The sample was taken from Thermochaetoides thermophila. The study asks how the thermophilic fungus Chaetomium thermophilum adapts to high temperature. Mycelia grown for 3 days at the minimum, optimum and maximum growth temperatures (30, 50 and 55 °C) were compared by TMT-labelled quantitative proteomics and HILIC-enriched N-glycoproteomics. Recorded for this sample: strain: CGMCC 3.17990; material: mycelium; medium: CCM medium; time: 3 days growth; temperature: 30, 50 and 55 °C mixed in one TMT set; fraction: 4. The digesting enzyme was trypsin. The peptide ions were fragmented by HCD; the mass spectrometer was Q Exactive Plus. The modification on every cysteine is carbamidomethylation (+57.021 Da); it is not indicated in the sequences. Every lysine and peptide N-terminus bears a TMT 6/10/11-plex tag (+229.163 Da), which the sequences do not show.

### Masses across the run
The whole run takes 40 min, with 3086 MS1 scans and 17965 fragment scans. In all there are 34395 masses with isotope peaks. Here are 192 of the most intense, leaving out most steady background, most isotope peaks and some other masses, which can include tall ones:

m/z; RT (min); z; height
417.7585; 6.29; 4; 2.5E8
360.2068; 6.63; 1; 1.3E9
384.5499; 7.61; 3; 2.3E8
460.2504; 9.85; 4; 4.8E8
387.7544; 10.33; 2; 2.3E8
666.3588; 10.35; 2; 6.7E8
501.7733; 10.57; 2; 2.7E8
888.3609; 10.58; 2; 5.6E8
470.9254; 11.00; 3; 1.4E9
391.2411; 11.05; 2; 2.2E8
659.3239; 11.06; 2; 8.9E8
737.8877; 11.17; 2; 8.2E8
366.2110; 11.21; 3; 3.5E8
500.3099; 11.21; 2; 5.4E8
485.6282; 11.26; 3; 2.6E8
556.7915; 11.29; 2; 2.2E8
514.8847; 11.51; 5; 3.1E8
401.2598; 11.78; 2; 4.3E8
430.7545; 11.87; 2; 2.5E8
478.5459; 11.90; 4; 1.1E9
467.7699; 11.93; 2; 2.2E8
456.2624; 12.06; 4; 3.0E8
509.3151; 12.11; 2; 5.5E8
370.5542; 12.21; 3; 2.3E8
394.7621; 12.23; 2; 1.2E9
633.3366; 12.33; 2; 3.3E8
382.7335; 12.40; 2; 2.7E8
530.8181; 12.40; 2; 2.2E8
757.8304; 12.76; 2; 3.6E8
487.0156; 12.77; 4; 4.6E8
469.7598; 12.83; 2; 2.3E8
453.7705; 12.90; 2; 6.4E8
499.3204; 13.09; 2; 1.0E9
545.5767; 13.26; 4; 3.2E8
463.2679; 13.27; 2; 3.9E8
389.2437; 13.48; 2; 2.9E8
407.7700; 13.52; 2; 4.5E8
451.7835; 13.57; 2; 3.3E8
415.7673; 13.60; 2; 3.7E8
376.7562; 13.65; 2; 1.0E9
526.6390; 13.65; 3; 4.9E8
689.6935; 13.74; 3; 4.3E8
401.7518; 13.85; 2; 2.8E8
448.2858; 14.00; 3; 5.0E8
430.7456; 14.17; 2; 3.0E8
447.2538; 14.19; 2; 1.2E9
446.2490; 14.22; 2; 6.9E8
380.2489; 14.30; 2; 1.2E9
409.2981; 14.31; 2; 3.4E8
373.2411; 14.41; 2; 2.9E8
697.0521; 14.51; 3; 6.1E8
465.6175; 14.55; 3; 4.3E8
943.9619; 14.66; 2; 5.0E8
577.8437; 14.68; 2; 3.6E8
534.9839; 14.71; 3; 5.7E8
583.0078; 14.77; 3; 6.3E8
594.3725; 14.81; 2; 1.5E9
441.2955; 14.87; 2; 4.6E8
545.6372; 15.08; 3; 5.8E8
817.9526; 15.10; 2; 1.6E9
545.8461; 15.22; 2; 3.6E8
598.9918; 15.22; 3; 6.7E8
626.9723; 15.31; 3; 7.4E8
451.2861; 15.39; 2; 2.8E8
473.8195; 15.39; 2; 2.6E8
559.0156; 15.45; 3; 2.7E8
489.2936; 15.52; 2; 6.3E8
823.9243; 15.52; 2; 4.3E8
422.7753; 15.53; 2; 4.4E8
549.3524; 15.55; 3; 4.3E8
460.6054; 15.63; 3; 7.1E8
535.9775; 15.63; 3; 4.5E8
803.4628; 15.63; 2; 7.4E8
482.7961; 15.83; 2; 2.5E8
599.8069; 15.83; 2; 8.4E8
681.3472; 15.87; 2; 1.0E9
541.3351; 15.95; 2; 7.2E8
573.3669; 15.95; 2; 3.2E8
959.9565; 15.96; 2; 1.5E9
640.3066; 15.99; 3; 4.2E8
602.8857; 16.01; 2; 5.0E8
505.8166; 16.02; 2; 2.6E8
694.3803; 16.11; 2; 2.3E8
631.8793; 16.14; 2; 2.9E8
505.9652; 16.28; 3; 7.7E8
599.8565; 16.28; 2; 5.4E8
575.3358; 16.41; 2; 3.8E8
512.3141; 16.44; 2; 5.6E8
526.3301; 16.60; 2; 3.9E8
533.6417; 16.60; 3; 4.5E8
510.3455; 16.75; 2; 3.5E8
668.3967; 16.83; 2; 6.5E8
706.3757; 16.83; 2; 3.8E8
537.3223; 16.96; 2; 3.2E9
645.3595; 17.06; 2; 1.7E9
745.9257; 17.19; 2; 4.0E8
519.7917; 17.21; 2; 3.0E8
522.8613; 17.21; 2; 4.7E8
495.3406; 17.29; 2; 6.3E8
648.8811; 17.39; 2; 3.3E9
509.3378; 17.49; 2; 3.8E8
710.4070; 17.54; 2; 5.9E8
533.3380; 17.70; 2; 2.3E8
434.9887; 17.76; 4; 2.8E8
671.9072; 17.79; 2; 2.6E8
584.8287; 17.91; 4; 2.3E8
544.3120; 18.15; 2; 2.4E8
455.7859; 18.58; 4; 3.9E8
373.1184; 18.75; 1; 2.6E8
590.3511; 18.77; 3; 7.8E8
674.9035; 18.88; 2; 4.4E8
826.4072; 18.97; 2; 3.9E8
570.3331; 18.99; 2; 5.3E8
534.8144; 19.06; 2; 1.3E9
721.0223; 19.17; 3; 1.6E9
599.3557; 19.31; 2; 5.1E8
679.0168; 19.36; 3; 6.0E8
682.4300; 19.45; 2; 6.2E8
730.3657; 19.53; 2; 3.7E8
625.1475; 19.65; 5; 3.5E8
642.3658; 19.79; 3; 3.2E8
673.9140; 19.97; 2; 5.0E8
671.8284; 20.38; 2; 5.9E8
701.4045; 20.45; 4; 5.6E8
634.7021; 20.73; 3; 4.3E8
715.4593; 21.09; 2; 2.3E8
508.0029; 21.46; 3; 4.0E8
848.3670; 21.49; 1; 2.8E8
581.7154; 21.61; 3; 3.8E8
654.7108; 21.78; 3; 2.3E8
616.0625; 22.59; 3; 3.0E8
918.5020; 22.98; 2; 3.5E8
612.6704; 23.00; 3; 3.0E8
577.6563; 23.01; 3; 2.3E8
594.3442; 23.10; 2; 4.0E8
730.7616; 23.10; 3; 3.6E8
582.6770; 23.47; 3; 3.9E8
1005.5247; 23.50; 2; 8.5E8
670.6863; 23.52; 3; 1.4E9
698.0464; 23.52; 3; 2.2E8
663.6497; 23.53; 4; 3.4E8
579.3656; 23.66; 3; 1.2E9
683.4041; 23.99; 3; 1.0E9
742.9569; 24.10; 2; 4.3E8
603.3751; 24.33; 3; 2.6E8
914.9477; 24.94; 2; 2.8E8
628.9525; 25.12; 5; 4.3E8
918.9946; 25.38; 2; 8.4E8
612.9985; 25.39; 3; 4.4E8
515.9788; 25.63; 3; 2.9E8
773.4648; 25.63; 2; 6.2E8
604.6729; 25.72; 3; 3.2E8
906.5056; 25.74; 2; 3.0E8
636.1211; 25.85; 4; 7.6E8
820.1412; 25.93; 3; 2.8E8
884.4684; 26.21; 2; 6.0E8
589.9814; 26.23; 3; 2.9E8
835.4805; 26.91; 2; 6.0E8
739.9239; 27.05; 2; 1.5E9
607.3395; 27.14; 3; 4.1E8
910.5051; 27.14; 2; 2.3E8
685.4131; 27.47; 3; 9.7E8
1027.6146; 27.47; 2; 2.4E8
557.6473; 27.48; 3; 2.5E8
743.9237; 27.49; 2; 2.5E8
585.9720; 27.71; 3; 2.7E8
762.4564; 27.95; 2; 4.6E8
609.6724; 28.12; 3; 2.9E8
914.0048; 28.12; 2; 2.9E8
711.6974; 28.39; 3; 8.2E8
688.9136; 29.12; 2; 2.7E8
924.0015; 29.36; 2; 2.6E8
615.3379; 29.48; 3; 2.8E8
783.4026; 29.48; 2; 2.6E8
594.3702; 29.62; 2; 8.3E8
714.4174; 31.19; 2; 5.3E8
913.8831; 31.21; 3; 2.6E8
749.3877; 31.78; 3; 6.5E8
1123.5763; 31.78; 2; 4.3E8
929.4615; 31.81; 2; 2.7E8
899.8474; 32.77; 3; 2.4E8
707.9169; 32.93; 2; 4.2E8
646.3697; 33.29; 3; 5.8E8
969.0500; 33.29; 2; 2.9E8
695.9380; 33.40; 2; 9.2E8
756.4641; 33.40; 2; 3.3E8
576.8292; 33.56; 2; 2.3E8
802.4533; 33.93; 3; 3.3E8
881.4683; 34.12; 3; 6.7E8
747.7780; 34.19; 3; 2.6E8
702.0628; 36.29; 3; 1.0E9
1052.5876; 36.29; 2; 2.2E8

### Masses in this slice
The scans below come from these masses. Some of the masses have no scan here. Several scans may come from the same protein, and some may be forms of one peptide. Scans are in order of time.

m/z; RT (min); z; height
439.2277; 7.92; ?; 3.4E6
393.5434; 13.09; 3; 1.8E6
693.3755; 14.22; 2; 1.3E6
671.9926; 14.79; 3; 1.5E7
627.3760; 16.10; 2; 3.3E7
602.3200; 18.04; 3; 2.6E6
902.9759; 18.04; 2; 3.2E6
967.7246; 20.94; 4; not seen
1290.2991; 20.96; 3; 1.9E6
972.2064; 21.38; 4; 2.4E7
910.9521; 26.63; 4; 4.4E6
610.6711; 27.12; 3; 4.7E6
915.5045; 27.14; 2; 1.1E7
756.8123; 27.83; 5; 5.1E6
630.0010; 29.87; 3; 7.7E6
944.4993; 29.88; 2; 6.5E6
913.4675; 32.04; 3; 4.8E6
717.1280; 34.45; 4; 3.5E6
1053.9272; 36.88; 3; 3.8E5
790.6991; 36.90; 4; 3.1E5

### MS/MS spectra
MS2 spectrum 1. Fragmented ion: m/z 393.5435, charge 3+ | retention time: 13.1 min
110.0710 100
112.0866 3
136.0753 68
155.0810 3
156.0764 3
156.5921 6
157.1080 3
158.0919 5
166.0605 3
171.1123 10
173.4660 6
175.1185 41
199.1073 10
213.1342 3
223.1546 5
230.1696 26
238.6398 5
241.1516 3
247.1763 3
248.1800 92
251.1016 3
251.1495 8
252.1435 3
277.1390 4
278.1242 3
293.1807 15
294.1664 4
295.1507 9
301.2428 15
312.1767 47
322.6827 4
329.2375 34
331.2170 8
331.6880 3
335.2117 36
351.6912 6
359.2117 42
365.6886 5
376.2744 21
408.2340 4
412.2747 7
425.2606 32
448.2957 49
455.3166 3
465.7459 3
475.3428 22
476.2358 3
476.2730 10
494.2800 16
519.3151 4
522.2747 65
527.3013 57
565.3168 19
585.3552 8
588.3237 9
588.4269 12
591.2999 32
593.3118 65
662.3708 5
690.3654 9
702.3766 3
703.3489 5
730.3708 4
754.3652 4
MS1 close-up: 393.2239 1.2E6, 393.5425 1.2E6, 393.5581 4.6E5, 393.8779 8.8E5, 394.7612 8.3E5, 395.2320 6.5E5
Suggested sequence: VM[Oxidation]DYIHR
Est. probability: 99%
Source protein: Clathrin heavy chain (CTHT_0072960, G0SHQ1, Chaetomium thermophilum)
Annotated peaks: 110.0710 -> immonium H, 136.0753 -> immonium Y, 527.3013 -> b3-CH4SO, 312.1767 -> y2, 175.1185 -> y1, 329.2375 -> b1, 425.2606 -> y3, 591.2999 -> b3, 230.1696 -> whole tag, 301.2428 -> a1, 476.2730 -> b2, 690.3654 -> b4-CH4SO, 295.1507 -> y2-NH3, 588.3237 -> y4, 412.2747 -> b2-CH4SO, 156.5921 -> y2++, 158.0919 -> y1-NH3, 703.3489 -> y5, 408.2340 -> y3-NH3, 294.1664 -> y2-H2O, 754.3652 -> b4, 112.0866 -> immonium R-NH3, 213.1342 -> y3++, 157.1080 -> y1-H2O

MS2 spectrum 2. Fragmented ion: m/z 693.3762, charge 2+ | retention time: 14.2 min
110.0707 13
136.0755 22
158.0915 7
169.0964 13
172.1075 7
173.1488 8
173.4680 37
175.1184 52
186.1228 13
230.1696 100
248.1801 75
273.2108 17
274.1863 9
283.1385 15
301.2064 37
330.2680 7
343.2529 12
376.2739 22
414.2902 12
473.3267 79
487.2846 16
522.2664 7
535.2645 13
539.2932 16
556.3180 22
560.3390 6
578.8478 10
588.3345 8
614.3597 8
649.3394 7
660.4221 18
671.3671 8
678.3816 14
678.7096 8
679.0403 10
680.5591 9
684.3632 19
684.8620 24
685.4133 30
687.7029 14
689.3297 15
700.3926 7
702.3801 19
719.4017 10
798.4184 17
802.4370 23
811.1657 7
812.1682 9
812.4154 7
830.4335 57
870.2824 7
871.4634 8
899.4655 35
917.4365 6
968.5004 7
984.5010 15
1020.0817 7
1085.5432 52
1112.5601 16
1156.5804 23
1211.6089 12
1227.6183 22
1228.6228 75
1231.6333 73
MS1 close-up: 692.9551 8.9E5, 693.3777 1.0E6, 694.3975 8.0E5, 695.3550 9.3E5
Suggested sequence: AWTNQPGQVR
Est. probability: 99%
Source protein: Nucleoporin SEH1 (SEH1, G0S450, Chaetomium thermophilum)
Annotated peaks: 230.1696 -> whole tag, 830.4335 -> b5, 1085.5432 -> y9, 175.1184 -> y1, 301.2064 -> b1, 899.4655 -> y8, 684.8620 -> prec-NH3++, 802.4370 -> a5, 556.3180 -> y5, 684.3632 -> prec-H2O++, 702.3801 -> b4, 798.4184 -> y7, 273.2108 -> a1, 539.2932 -> y5-NH3, 487.2846 -> b2, 1112.5601 -> b8, 283.1385 -> int QPG, 984.5010 -> b7, 274.1863 -> y2, 588.3345 -> b3, 158.0915 -> y1-NH3, 812.4154 -> b5-H2O, 560.3390 -> a3

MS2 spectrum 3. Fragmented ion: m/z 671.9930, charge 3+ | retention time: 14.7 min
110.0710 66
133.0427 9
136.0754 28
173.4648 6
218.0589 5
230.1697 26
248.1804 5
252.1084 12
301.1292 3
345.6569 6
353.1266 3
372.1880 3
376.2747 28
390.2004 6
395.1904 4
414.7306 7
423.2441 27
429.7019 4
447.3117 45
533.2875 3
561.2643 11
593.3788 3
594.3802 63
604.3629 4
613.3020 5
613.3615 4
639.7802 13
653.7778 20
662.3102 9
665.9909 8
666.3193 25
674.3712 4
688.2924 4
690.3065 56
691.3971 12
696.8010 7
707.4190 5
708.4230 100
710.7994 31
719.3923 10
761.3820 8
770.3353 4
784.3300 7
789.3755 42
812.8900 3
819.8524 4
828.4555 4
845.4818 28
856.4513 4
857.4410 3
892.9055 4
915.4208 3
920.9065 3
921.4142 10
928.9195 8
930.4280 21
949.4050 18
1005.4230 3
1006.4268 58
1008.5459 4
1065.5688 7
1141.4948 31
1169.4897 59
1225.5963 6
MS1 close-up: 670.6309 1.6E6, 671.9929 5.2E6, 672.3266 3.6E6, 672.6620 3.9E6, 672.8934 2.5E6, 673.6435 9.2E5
Suggested sequence: CGNEVCGYHNFAK
Est. probability: 99%
Source protein: Putative asparagine-rich protein (CTHT_0028470, G0S7Q7, Chaetomium thermophilum)
Annotated peaks: 708.4230 -> y4, 110.0710 -> immonium H, 594.3802 -> y3, 1169.4897 -> b8, 1006.4268 -> b7, 690.3065 -> b4, 447.3117 -> y2, 789.3755 -> b5, 1141.4948 -> a8, 710.7994 -> b10++, 845.4818 -> y5, 136.0754 -> immonium Y, 376.2747 -> y1, 423.2441 -> y5++, 230.1697 -> whole tag, 666.3193 -> prec-NH3+++, 653.7778 -> b9++, 949.4050 -> b6, 252.1084 -> int HN, 691.3971 -> y4-NH3, 561.2643 -> b3, 921.4142 -> a6, 662.3102 -> a4, 133.0427 -> immonium C(cam), 665.9909 -> prec-H2O+++, 761.3820 -> a5, 784.3300 -> b11++, 1065.5688 -> y7, 414.7306 -> y5-NH3++, 390.2004 -> b1, 1225.5963 -> y8, 613.3020 -> y8++, 218.0589 -> int CG, 819.8524 -> b12++, 828.4555 -> y5-NH3, 1008.5459 -> y6, 533.2875 -> y7++, 301.1292 -> int YH, 812.8900 -> y12++

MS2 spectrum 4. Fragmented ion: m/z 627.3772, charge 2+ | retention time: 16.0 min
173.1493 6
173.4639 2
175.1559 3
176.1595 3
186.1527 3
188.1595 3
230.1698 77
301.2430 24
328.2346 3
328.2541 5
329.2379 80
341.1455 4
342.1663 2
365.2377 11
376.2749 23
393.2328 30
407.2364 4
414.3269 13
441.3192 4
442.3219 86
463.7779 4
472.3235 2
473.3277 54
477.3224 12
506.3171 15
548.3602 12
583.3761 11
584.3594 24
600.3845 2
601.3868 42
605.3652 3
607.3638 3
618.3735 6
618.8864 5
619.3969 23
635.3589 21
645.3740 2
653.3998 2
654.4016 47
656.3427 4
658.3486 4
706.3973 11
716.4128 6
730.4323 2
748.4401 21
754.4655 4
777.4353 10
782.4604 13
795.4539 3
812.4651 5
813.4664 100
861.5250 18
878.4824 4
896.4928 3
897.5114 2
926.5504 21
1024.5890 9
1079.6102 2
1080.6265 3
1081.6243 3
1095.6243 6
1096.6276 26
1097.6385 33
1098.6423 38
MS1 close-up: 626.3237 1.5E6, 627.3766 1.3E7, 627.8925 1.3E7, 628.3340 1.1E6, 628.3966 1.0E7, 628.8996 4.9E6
Suggested sequence: YIEAATK
Est. probability: 99%
Source protein: Clathrin heavy chain (CTHT_0072960, G0SHQ1, Chaetomium thermophilum)
Annotated peaks: 230.1698 -> whole tag, 601.3868 -> y4-H2O, 393.2328 -> b1, 376.2749 -> y1, 619.3969 -> y4, 635.3589 -> b3, 748.4401 -> y5, 861.5250 -> y6, 506.3171 -> b2, 548.3602 -> y3, 477.3224 -> y2, 706.3973 -> b4, 365.2377 -> a1, 777.4353 -> b5, 618.3735 -> prec-H2O++, 878.4824 -> b6, 607.3638 -> a3, 730.4323 -> y5-H2O

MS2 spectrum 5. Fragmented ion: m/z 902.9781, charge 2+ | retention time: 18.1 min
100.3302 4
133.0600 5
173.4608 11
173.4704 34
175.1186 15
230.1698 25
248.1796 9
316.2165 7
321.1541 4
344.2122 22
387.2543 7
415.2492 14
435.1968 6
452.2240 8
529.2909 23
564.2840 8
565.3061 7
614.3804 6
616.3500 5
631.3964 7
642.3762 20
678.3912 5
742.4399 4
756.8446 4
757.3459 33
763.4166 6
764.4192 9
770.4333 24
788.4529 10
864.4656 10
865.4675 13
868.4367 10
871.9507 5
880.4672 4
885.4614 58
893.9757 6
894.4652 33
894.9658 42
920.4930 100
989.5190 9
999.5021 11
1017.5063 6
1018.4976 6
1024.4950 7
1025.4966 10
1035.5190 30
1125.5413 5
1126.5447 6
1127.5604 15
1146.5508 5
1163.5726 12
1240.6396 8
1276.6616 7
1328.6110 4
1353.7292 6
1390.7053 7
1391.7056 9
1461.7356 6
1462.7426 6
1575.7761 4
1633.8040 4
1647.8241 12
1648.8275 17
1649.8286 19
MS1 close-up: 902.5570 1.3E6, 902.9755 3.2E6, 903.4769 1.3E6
Suggested sequence: NANLQN[Deamidated]NQIINYR
Est. probability: 99%
Source protein: Clathrin heavy chain (CTHT_0072960, G0SHQ1, Chaetomium thermophilum)
Annotated peaks: 920.4930 -> y7, 885.4614 -> b6, 894.9658 -> prec-NH3++ isotope, 894.4652 -> prec-NH3++, 1035.5190 -> y8, 230.1698 -> whole tag, 770.4333 -> b5, 529.2909 -> b3, 344.2122 -> b1, 642.3762 -> b4, 175.1186 -> y1, 1127.5604 -> b8, 415.2492 -> b2, 1163.5726 -> y9, 999.5021 -> b7, 868.4367 -> b6-NH3, 1391.7056 -> y11 isotope, 452.2240 -> y3, 1240.6396 -> b9, 387.2543 -> a2, 316.2165 -> a1, 565.3061 -> y4, 1276.6616 -> y10, 1390.7053 -> y11, 1462.7426 -> y12 isotope, 1018.4976 -> y8-NH3, 435.1968 -> y3-NH3, 1461.7356 -> y12, 893.9757 -> prec-H2O++, 1353.7292 -> b10, 614.3804 -> a4, 678.3912 -> y5, 1146.5508 -> y9-NH3, 321.1541 -> y2-NH3, 742.4399 -> a5

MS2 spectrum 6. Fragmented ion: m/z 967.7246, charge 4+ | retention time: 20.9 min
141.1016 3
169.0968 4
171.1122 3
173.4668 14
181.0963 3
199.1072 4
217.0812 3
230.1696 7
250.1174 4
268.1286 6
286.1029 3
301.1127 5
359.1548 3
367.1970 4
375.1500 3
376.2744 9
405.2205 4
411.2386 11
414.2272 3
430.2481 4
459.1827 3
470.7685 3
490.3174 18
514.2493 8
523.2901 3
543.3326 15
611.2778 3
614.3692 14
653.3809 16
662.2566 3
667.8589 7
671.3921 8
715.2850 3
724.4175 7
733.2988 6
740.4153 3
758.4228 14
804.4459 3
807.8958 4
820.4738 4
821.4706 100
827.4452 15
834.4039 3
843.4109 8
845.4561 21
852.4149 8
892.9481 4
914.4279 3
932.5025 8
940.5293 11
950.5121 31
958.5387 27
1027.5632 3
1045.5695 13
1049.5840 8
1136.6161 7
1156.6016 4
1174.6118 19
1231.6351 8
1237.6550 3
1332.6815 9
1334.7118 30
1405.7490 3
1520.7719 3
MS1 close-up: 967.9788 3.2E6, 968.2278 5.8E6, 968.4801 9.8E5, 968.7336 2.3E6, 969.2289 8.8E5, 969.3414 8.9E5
Suggested sequence: EAIAGSSISEGTNGQAVTSDTAADAPTSVEPAYNK
Est. probability: 90%
Source protein: Uncharacterized protein (CTHT_0001800, G0RZ59, Chaetomium thermophilum)
Annotated peaks: 821.4706 -> y5, 950.5121 -> y6, 1334.7118 -> y10, 958.5387 -> b8, 845.4561 -> b7, 1174.6118 -> b10, 490.3174 -> y2, 653.3809 -> y3, 543.3326 -> b3, 827.4452 -> b7-H2O, 758.4228 -> b6, 614.3692 -> b4, 1045.5695 -> b9, 411.2386 -> y5++, 940.5293 -> b8-H2O, 376.2744 -> y1, 1332.6815 -> b12, 514.2493 -> int PTSVE, 932.5025 -> y6-H2O, 1049.5840 -> y7, 1231.6351 -> b11, 671.3921 -> b5, 724.4175 -> y4, 667.8589 -> y10++, 1136.6161 -> y8, 230.1696 -> whole tag, 169.0968 -> int AP, 1156.6016 -> b10-H2O, 430.2481 -> b2, 199.1072 -> int PT, 1027.5632 -> b9-H2O, 1405.7490 -> y11, 1520.7719 -> y12, 740.4153 -> b6-H2O, 217.0812 -> int SE, 1237.6550 -> y9, 375.1500 -> int SEGT, 171.1122 -> int AV, 141.1016 -> int AP-CO, 181.0963 -> int PT-H2O, 359.1548 -> int DTAA, 804.4459 -> y5-NH3

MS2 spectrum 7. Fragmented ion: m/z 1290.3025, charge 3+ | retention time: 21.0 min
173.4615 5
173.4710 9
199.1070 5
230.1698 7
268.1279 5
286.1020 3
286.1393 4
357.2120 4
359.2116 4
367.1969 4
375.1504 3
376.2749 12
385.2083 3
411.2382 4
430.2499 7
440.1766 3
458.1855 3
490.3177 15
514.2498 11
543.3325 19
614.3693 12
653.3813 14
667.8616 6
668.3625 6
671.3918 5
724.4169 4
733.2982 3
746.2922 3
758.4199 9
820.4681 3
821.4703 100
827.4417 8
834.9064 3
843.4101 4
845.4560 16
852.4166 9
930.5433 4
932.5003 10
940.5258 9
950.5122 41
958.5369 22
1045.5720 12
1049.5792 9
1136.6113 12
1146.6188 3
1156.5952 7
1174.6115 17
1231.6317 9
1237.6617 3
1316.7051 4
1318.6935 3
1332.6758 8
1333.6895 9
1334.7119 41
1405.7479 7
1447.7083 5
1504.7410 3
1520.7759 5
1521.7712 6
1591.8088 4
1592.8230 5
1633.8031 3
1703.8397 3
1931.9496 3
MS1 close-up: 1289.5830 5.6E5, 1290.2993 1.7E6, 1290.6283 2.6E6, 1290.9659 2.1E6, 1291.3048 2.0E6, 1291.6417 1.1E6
Against scan 6, this peptide measures about 1.02 Da heavier. Recurring here: scan 6's y6, y7, y8, y9, y10, y10++, y11 and y12.
Suggested sequence: EAIAGSSISEGTN[Deamidated]GQAVTSDTAADAPTSVEPAYNK
Est. probability: 98%
Source protein: Uncharacterized protein (CTHT_0001800, G0RZ59, Chaetomium thermophilum)
Annotated peaks: 821.4703 -> y5, 1334.7119 -> y10, 950.5122 -> y6, 958.5369 -> b8, 543.3325 -> b3, 1174.6115 -> b10, 845.4560 -> b7, 490.3177 -> y2, 653.3813 -> y3, 614.3693 -> b4, 1045.5720 -> b9, 376.2749 -> y1, 1136.6113 -> y8, 514.2498 -> int PTSVE, 932.5003 -> y6-H2O, 940.5258 -> b8-H2O, 1049.5792 -> y7, 758.4199 -> b6, 1231.6317 -> b11, 1333.6895 -> b12 isotope, 827.4417 -> b7-H2O, 1332.6758 -> b12, 1156.5952 -> b10-H2O, 430.2499 -> b2, 230.1698 -> whole tag, 1405.7479 -> y11, 668.3625 -> y10++ isotope, 667.8616 -> y10++, 1521.7712 -> y12 isotope, 671.3918 -> b5, 1520.7759 -> y12, 199.1070 -> int PT, 268.1279 -> int PTS-H2O, 1447.7083 -> b13, 1592.8230 -> y13 isotope, 724.4169 -> y4, 286.1393 -> int PTS, 359.2116 -> b1, 1316.7051 -> y10-H2O, 930.5433 -> a8, 1591.8088 -> y13, 411.2382 -> y5++, 1237.6617 -> y9, 385.2083 -> int PTSV, 1146.6188 -> a10, 1504.7410 -> b14, 375.1504 -> int SEGT

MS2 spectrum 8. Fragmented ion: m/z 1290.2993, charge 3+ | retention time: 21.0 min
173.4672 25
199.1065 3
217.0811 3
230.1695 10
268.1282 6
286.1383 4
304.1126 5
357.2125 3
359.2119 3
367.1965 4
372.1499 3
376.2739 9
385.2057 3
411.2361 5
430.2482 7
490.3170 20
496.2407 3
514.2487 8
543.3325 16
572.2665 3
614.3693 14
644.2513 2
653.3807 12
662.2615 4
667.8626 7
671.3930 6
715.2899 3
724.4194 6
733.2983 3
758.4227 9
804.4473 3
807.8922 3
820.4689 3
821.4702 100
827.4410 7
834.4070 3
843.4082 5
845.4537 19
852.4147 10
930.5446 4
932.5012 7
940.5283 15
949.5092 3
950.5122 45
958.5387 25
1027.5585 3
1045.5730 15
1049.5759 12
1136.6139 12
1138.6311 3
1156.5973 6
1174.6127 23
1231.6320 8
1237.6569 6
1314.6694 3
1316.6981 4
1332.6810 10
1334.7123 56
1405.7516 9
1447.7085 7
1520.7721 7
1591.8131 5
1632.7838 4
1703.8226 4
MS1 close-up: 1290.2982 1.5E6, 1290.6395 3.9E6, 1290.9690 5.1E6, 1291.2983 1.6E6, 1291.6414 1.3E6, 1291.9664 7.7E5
The same precursor as scan 7 and at about the same time. Recurring here: that scan's y7, y8, y9, y10, y10++, y11, y12 and y13.
Suggested sequence: EAIAGSSISEGTN[Deamidated]GQAVTSDTAADAPTSVEPAYNK
Est. probability: 98%
Source protein: Uncharacterized protein (CTHT_0001800, G0RZ59, Chaetomium thermophilum)
Annotated peaks: 821.4702 -> y5, 1334.7123 -> y10, 950.5122 -> y6, 958.5387 -> b8, 1174.6127 -> b10, 490.3170 -> y2, 845.4537 -> b7, 543.3325 -> b3, 940.5283 -> b8-H2O, 1045.5730 -> b9, 614.3693 -> b4, 653.3807 -> y3, 1136.6139 -> y8, 1049.5759 -> y7, 230.1695 -> whole tag, 1332.6810 -> b12, 376.2739 -> y1, 1405.7516 -> y11, 758.4227 -> b6, 514.2487 -> int PTSVE, 1231.6320 -> b11, 1520.7721 -> y12, 430.2482 -> b2, 1447.7085 -> b13, 667.8626 -> y10++, 932.5012 -> y6-H2O, 827.4410 -> b7-H2O, 1156.5973 -> b10-H2O, 724.4194 -> y4, 268.1282 -> int PTS-H2O, 671.3930 -> b5, 1237.6569 -> y9, 304.1126 -> int TSD, 411.2361 -> y5++, 1591.8131 -> y13, 1316.6981 -> y10-H2O, 1703.8226 -> b16, 930.5446 -> a8, 286.1383 -> int PTS, 1632.7838 -> b15, 359.2119 -> b1, 804.4473 -> y5-NH3, 1314.6694 -> b12-H2O, 1027.5585 -> b9-H2O, 199.1065 -> int PT, 372.1499 -> int N[Deamidated]GQA, 385.2057 -> int PTSV, 217.0811 -> int SE

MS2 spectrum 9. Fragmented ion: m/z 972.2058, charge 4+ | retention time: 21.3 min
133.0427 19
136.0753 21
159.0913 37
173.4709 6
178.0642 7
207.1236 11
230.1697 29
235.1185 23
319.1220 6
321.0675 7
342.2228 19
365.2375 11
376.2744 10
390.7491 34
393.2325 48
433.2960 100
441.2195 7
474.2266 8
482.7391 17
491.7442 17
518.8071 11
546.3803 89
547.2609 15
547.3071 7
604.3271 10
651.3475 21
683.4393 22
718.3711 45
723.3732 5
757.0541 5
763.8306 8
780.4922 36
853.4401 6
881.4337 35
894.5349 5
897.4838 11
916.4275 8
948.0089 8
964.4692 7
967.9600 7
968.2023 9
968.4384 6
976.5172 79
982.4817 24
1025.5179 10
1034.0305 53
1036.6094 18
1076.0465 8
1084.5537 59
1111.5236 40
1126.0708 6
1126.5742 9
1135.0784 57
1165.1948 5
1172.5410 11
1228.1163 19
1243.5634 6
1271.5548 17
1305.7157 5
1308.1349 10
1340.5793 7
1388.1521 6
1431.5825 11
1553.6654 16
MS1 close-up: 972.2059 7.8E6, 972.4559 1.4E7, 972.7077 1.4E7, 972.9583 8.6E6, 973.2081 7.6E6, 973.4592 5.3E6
Suggested sequence: YPGGNYTECCWTTN[Deamidated]GTGQFRPGDAANPHIGK
Est. probability: 99%
Source protein: ATP phosphoribosyltransferase (CTHT_0031930, G0S4W7, Chaetomium thermophilum)
Annotated peaks: 433.2960 -> y2, 546.3803 -> y3, 976.5172 -> y17++, 1084.5537 -> y19++, 1135.0784 -> y20++, 1034.0305 -> y18++, 393.2325 -> b1, 718.3711 -> b5, 1111.5236 -> b8, 159.0913 -> immonium W, 780.4922 -> y5, 881.4337 -> b6, 390.7491 -> y5++, 230.1697 -> whole tag, 982.4817 -> b7, 235.1185 -> int PH, 683.4393 -> y4, 651.3475 -> y17+++, 136.0753 -> immonium Y, 133.0427 -> immonium C(cam), 342.2228 -> y4++, 1228.1163 -> y21++, 1036.6094 -> y8, 1271.5548 -> b9, 1553.6654 -> b26++, 365.2375 -> a1, 518.8071 -> y8++, 207.1236 -> int PH-CO, 897.4838 -> y15++, 1431.5825 -> b10, 604.3271 -> b4, 1025.5179 -> y18-NH3++, 376.2744 -> y1, 1308.1349 -> y22++, 1126.5742 -> y20-NH3++, 1076.0465 -> y19-NH3++, 948.0089 -> y16++, 547.3071 -> b3, 321.0675 -> int CC, 964.4692 -> b7-H2O, 1388.1521 -> y23++, 853.4401 -> a6, 1126.0708 -> y20-H2O++, 1243.5634 -> a9, 723.3732 -> y19+++, 1165.1948 -> y30+++, 1305.7157 -> y11, 757.0541 -> y20+++, 894.5349 -> y6

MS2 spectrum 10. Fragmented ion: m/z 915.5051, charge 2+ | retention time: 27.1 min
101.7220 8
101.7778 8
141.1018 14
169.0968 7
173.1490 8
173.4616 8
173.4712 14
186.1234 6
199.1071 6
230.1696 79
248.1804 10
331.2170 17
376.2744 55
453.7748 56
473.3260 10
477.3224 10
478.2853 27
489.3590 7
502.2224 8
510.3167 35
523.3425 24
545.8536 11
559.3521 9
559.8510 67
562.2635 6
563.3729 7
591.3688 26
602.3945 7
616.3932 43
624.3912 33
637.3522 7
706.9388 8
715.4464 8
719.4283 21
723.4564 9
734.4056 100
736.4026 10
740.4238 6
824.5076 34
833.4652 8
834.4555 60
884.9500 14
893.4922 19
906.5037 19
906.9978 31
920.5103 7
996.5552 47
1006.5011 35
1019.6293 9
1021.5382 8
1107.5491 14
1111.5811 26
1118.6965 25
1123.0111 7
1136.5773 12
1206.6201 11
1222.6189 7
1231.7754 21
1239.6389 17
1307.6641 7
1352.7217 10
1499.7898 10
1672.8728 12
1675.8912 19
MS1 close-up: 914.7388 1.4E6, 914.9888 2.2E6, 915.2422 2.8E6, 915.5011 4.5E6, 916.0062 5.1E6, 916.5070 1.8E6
Suggested sequence: TFLQDGDTVTFK
Est. probability: 99%
Source protein: Fumarylacetoacetase (CTHT_0044780, G0S971, Chaetomium thermophilum)
Annotated peaks: 230.1696 -> whole tag, 834.4555 -> b5, 376.2744 -> y1, 996.5552 -> y7, 1006.5011 -> b7, 824.5076 -> y5, 624.3912 -> y3, 906.9978 -> prec-NH3++, 478.2853 -> b2, 591.3688 -> b3, 1111.5811 -> y8, 523.3425 -> y2, 719.4283 -> b4, 906.5037 -> prec-H2O++, 331.2170 -> b1, 1239.6389 -> y9, 1107.5491 -> b8, 1206.6201 -> b9, 1352.7217 -> y10, 1499.7898 -> y11, 723.4564 -> y4, 1307.6641 -> b10, 1222.6189 -> y9-NH3, 563.3729 -> a3

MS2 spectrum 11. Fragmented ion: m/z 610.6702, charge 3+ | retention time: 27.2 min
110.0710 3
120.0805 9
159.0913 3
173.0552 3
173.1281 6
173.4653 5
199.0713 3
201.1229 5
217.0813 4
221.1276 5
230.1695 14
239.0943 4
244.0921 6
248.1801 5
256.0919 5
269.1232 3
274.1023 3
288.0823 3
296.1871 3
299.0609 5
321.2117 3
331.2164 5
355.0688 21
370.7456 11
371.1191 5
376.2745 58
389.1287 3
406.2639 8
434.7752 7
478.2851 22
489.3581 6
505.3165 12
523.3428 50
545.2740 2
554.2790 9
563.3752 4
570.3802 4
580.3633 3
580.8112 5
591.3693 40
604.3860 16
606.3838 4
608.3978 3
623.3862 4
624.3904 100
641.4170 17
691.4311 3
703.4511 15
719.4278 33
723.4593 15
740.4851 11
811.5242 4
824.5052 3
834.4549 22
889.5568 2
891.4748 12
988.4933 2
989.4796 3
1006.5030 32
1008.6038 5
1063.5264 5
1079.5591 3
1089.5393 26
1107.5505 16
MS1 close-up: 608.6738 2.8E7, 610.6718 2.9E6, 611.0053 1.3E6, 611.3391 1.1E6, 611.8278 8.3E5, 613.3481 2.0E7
The same neutral mass as scan 10, in a different charge state and at about the same time. The peaks in common include scan 10's b5, b7, b8, y1, y2, y3, y4 and y5.
Suggested sequence: TFLQDGDTVTFK
Est. probability: 99%
Source protein: Fumarylacetoacetase (CTHT_0044780, G0S971, Chaetomium thermophilum)
Annotated peaks: 624.3904 -> y3, 376.2745 -> y1, 523.3428 -> y2, 591.3693 -> b3, 719.4278 -> b4, 1006.5030 -> b7, 1089.5393 -> b8-H2O, 834.4549 -> b5, 478.2851 -> b2, 1107.5505 -> b8, 723.4593 -> y4, 230.1695 -> whole tag, 891.4748 -> b6, 120.0805 -> immonium F, 173.1281 -> int TV-CO, 244.0921 -> int QD, 256.0919 -> int GDT-H2O, 201.1229 -> int TV, 331.2164 -> b1, 217.0813 -> int DT, 563.3752 -> a3, 606.3838 -> y3-H2O, 824.5052 -> y5, 691.4311 -> a4, 173.0552 -> int DG, 274.1023 -> int GDT, 288.0823 -> int DGD, 1079.5591 -> a8, 199.0713 -> int DT-H2O, 989.4796 -> b7-NH3, 389.1287 -> int DGDT, 988.4933 -> b7-H2O

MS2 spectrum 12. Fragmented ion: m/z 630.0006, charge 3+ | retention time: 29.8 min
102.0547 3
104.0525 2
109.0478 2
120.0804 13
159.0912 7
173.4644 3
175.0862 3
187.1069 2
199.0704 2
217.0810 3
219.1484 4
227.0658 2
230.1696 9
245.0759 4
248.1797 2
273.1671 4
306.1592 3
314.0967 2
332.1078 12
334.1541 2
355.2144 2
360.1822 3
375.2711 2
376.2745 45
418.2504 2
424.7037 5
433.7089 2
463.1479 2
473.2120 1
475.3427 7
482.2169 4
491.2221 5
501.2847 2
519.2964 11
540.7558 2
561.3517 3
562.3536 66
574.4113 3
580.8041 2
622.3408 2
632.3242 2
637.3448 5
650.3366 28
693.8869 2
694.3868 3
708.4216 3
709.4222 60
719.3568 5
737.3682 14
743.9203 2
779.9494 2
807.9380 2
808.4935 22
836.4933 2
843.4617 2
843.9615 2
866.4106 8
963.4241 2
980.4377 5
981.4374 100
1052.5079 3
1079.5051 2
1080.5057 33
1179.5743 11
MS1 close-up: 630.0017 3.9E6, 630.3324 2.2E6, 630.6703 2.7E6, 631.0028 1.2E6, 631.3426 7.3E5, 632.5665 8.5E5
Suggested sequence: STTMSEDVVFWK
Est. probability: 99%
Source protein: Clathrin heavy chain (CTHT_0072960, G0SHQ1, Chaetomium thermophilum)
Annotated peaks: 981.4374 -> b7, 562.3536 -> y2, 709.4222 -> y3, 376.2745 -> y1, 1080.5057 -> b8, 650.3366 -> b4, 808.4935 -> y4, 737.3682 -> b5, 120.0804 -> immonium F, 332.1078 -> int SED, 519.2964 -> b3, 1179.5743 -> b9, 230.1696 -> whole tag, 866.4106 -> b6, 159.0912 -> immonium W, 719.3568 -> b5-H2O, 245.0759 -> int ED, 273.1671 -> y2-NH3++, 217.0810 -> int SE, 1052.5079 -> a8, 306.1592 -> int FW-CO, 102.0547 -> immonium E, 227.0658 -> int ED-H2O, 355.2144 -> y3++, 463.1479 -> int MSED, 418.2504 -> b2, 199.0704 -> int SE-H2O, 334.1541 -> int FW, 622.3408 -> a4, 501.2847 -> b3-H2O, 963.4241 -> b7-H2O, 104.0525 -> immonium M, 314.0967 -> int SED-H2O, 632.3242 -> b4-H2O

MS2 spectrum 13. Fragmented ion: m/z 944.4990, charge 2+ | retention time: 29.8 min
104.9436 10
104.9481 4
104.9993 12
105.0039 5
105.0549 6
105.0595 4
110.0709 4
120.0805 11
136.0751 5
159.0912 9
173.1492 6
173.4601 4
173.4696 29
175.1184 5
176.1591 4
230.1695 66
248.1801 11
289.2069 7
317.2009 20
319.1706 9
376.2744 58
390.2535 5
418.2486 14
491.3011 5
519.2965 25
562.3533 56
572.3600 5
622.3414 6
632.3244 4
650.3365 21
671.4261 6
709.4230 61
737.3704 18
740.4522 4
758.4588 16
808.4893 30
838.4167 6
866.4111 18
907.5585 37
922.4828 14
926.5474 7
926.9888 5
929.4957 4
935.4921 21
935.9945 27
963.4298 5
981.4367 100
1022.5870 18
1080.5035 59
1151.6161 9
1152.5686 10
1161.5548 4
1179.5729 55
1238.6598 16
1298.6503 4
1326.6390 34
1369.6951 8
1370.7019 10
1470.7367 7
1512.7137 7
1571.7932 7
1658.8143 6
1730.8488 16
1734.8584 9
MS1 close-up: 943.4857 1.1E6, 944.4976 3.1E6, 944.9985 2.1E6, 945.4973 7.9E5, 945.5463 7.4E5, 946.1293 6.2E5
The same neutral mass as scan 12, in a different charge state and at about the same time. Recurring here: scan 12's b6, b7, b8, b9, y1, y2, y3 and y4.
Suggested sequence: STTMSEDVVFWK
Est. probability: 99%
Source protein: Clathrin heavy chain (CTHT_0072960, G0SHQ1, Chaetomium thermophilum)
Annotated peaks: 981.4367 -> b7, 230.1695 -> whole tag, 709.4230 -> y3, 1080.5035 -> b8, 376.2744 -> y1, 562.3533 -> y2, 1179.5729 -> b9, 907.5585 -> y5, 1326.6390 -> b10, 808.4893 -> y4, 935.9945 -> prec-H2O++ isotope, 519.2965 -> b3, 650.3365 -> b4, 935.4921 -> prec-H2O++, 317.2009 -> b1, 737.3704 -> b5, 866.4111 -> b6, 1022.5870 -> y6, 1238.6598 -> y8, 418.2486 -> b2, 120.0805 -> immonium F, 1370.7019 -> y9 isotope, 1151.6161 -> y7, 159.0912 -> immonium W, 1369.6951 -> y9, 1571.7932 -> y11, 1470.7367 -> y10, 1512.7137 -> b11, 289.2069 -> a1, 838.4167 -> a6, 622.3414 -> a4, 390.2535 -> a2, 491.3011 -> a3, 963.4298 -> b7-H2O, 632.3244 -> b4-H2O, 1161.5548 -> b9-H2O, 1298.6503 -> a10

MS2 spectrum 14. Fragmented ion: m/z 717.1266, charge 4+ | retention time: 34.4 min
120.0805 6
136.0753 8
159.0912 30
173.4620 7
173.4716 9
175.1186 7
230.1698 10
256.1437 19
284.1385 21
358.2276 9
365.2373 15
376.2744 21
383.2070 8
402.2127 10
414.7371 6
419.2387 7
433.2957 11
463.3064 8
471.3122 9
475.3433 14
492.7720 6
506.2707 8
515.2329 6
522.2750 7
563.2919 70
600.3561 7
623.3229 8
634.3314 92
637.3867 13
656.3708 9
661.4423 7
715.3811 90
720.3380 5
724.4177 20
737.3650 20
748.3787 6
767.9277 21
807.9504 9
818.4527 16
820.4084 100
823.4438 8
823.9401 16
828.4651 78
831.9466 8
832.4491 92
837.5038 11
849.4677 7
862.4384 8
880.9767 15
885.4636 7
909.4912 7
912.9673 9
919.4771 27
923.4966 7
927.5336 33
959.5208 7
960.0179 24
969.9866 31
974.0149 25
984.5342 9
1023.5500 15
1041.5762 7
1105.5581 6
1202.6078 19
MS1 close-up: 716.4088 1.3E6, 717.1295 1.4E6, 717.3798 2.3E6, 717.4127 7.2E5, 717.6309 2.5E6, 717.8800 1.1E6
Suggested sequence: no peptide assigned

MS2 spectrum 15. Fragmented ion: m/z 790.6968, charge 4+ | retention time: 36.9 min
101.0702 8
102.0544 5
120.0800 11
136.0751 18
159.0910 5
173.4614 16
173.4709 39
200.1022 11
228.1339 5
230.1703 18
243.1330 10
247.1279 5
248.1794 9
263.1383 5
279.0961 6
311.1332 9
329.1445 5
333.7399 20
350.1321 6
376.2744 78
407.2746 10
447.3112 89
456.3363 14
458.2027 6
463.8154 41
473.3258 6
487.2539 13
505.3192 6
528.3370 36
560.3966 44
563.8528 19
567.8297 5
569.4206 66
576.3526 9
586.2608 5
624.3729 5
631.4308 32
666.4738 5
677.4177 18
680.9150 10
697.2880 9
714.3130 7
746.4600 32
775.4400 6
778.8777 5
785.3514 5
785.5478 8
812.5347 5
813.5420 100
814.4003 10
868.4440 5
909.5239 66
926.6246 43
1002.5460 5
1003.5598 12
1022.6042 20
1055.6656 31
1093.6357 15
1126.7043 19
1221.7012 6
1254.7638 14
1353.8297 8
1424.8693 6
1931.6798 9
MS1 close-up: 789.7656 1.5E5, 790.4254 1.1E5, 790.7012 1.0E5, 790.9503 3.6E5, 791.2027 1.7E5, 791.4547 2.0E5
Suggested sequence: LLLPFLEAQVASGNQQQAIYN[Deamidated]ALAK
Est. probability: 99%
Source protein: Clathrin heavy chain (CTHT_0072960, G0SHQ1, Chaetomium thermophilum)
Annotated peaks: 813.5420 -> b5, 447.3112 -> y2, 376.2744 -> y1, 569.4206 -> b3, 909.5239 -> y6, 560.3966 -> y3, 926.6246 -> b6, 631.4308 -> y4, 746.4600 -> y5, 1055.6656 -> b7, 1022.6042 -> y7, 1126.7043 -> b8, 136.0751 -> immonium Y, 230.1703 -> whole tag, 1093.6357 -> y8, 456.3363 -> b2, 1254.7638 -> b9, 487.2539 -> int PFLE, 120.0800 -> immonium F, 200.1022 -> int AQ, 243.1330 -> int LE, 311.1332 -> int EAQ-H2O, 101.0702 -> immonium Q, 785.5478 -> a5, 1353.8297 -> b10, 279.0961 -> int YN[Deamidated], 1424.8693 -> b11, 350.1321 -> int YN[Deamidated]A, 1221.7012 -> y9, 666.4738 -> b4, 228.1339 -> int QV, 329.1445 -> int EAQ, 102.0544 -> immonium E

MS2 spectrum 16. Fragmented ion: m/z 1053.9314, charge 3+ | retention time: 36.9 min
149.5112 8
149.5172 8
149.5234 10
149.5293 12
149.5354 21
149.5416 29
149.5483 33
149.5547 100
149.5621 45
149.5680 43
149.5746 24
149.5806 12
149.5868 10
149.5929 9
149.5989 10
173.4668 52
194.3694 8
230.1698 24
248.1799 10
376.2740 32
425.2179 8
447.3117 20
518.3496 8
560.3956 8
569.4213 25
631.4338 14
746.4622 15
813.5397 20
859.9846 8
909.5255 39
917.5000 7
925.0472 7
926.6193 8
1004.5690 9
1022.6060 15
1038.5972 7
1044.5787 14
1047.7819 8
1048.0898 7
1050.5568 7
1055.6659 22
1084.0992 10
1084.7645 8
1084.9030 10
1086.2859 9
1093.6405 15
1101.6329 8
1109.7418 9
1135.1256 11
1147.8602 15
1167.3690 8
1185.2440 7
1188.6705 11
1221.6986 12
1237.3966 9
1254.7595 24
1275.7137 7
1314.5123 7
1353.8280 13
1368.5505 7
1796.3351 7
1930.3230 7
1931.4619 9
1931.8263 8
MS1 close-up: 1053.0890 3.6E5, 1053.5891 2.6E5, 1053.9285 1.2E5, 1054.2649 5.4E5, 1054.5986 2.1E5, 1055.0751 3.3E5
The same neutral mass as scan 15, at another charge and at about the same time. The peaks in common include that scan's y2, y3, y4, y5, y6, y7, y8 and y9.
Suggested sequence: LLLPFLEAQVASGNQQQAIYN[Deamidated]ALAK
Est. probability: 99%
Source protein: Clathrin heavy chain (CTHT_0072960, G0SHQ1, Chaetomium thermophilum)
Annotated peaks: 909.5255 -> y6, 376.2740 -> y1, 569.4213 -> b3, 1254.7595 -> b9, 230.1698 -> whole tag, 1055.6659 -> b7, 447.3117 -> y2, 813.5397 -> b5, 1022.6060 -> y7, 1093.6405 -> y8, 746.4622 -> y5, 631.4338 -> y4, 1353.8280 -> b10, 1221.6986 -> y9, 926.6193 -> b6, 560.3956 -> y3

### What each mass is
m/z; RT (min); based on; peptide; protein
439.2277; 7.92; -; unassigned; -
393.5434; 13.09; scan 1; VM[Oxidation]DYIHR; Clathrin heavy chain (G0SHQ1)
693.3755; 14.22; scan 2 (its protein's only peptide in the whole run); AWTNQPGQVR; SEH1 (rests on one peptide)
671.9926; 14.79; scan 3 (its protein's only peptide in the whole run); CGNEVCGYHNFAK; Putative asparagine-rich protein (G0S7Q7) (rests on one peptide)
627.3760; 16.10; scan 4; YIEAATK; Clathrin heavy chain (G0SHQ1)
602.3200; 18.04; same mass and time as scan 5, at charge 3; NANLQN[Deamidated]NQIINYR; Clathrin heavy chain (G0SHQ1)
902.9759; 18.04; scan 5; NANLQN[Deamidated]NQIINYR; Clathrin heavy chain (G0SHQ1)
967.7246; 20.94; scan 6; EAIAGSSISEGTNGQAVTSDTAADAPTSVEPAYNK; Uncharacterized protein (G0RZ59)
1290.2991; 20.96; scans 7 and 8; EAIAGSSISEGTN[Deamidated]GQAVTSDTAADAPTSVEPAYNK; Uncharacterized protein (G0RZ59)
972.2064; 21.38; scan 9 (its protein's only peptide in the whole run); YPGGNYTECCWTTN[Deamidated]GTGQFRPGDAANPHIGK; ATP phosphoribosyltransferase (G0S4W7) (rests on one peptide)
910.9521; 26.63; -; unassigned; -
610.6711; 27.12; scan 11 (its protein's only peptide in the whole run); TFLQDGDTVTFK; Fumarylacetoacetase (G0S971) (rests on one peptide)
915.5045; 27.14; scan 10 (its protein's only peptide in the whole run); TFLQDGDTVTFK; Fumarylacetoacetase (G0S971) (rests on one peptide)
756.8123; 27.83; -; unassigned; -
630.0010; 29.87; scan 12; STTMSEDVVFWK; Clathrin heavy chain (G0SHQ1)
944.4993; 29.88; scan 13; STTMSEDVVFWK; Clathrin heavy chain (G0SHQ1)
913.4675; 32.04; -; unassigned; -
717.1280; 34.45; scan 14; unassigned; -
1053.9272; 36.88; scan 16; LLLPFLEAQVASGNQQQAIYN[Deamidated]ALAK; Clathrin heavy chain (G0SHQ1)
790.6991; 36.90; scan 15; LLLPFLEAQVASGNQQQAIYN[Deamidated]ALAK; Clathrin heavy chain (G0SHQ1)

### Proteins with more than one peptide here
- Scans 1, 4, 5, 12, 13, 15 and 16: 5 peptides of Clathrin heavy chain (CTHT_0072960, G0SHQ1, Chaetomium thermophilum). These scans cover residues 104-115, 150-162, 738-744, 865-889 and 1048-1054 of its 1682 residues.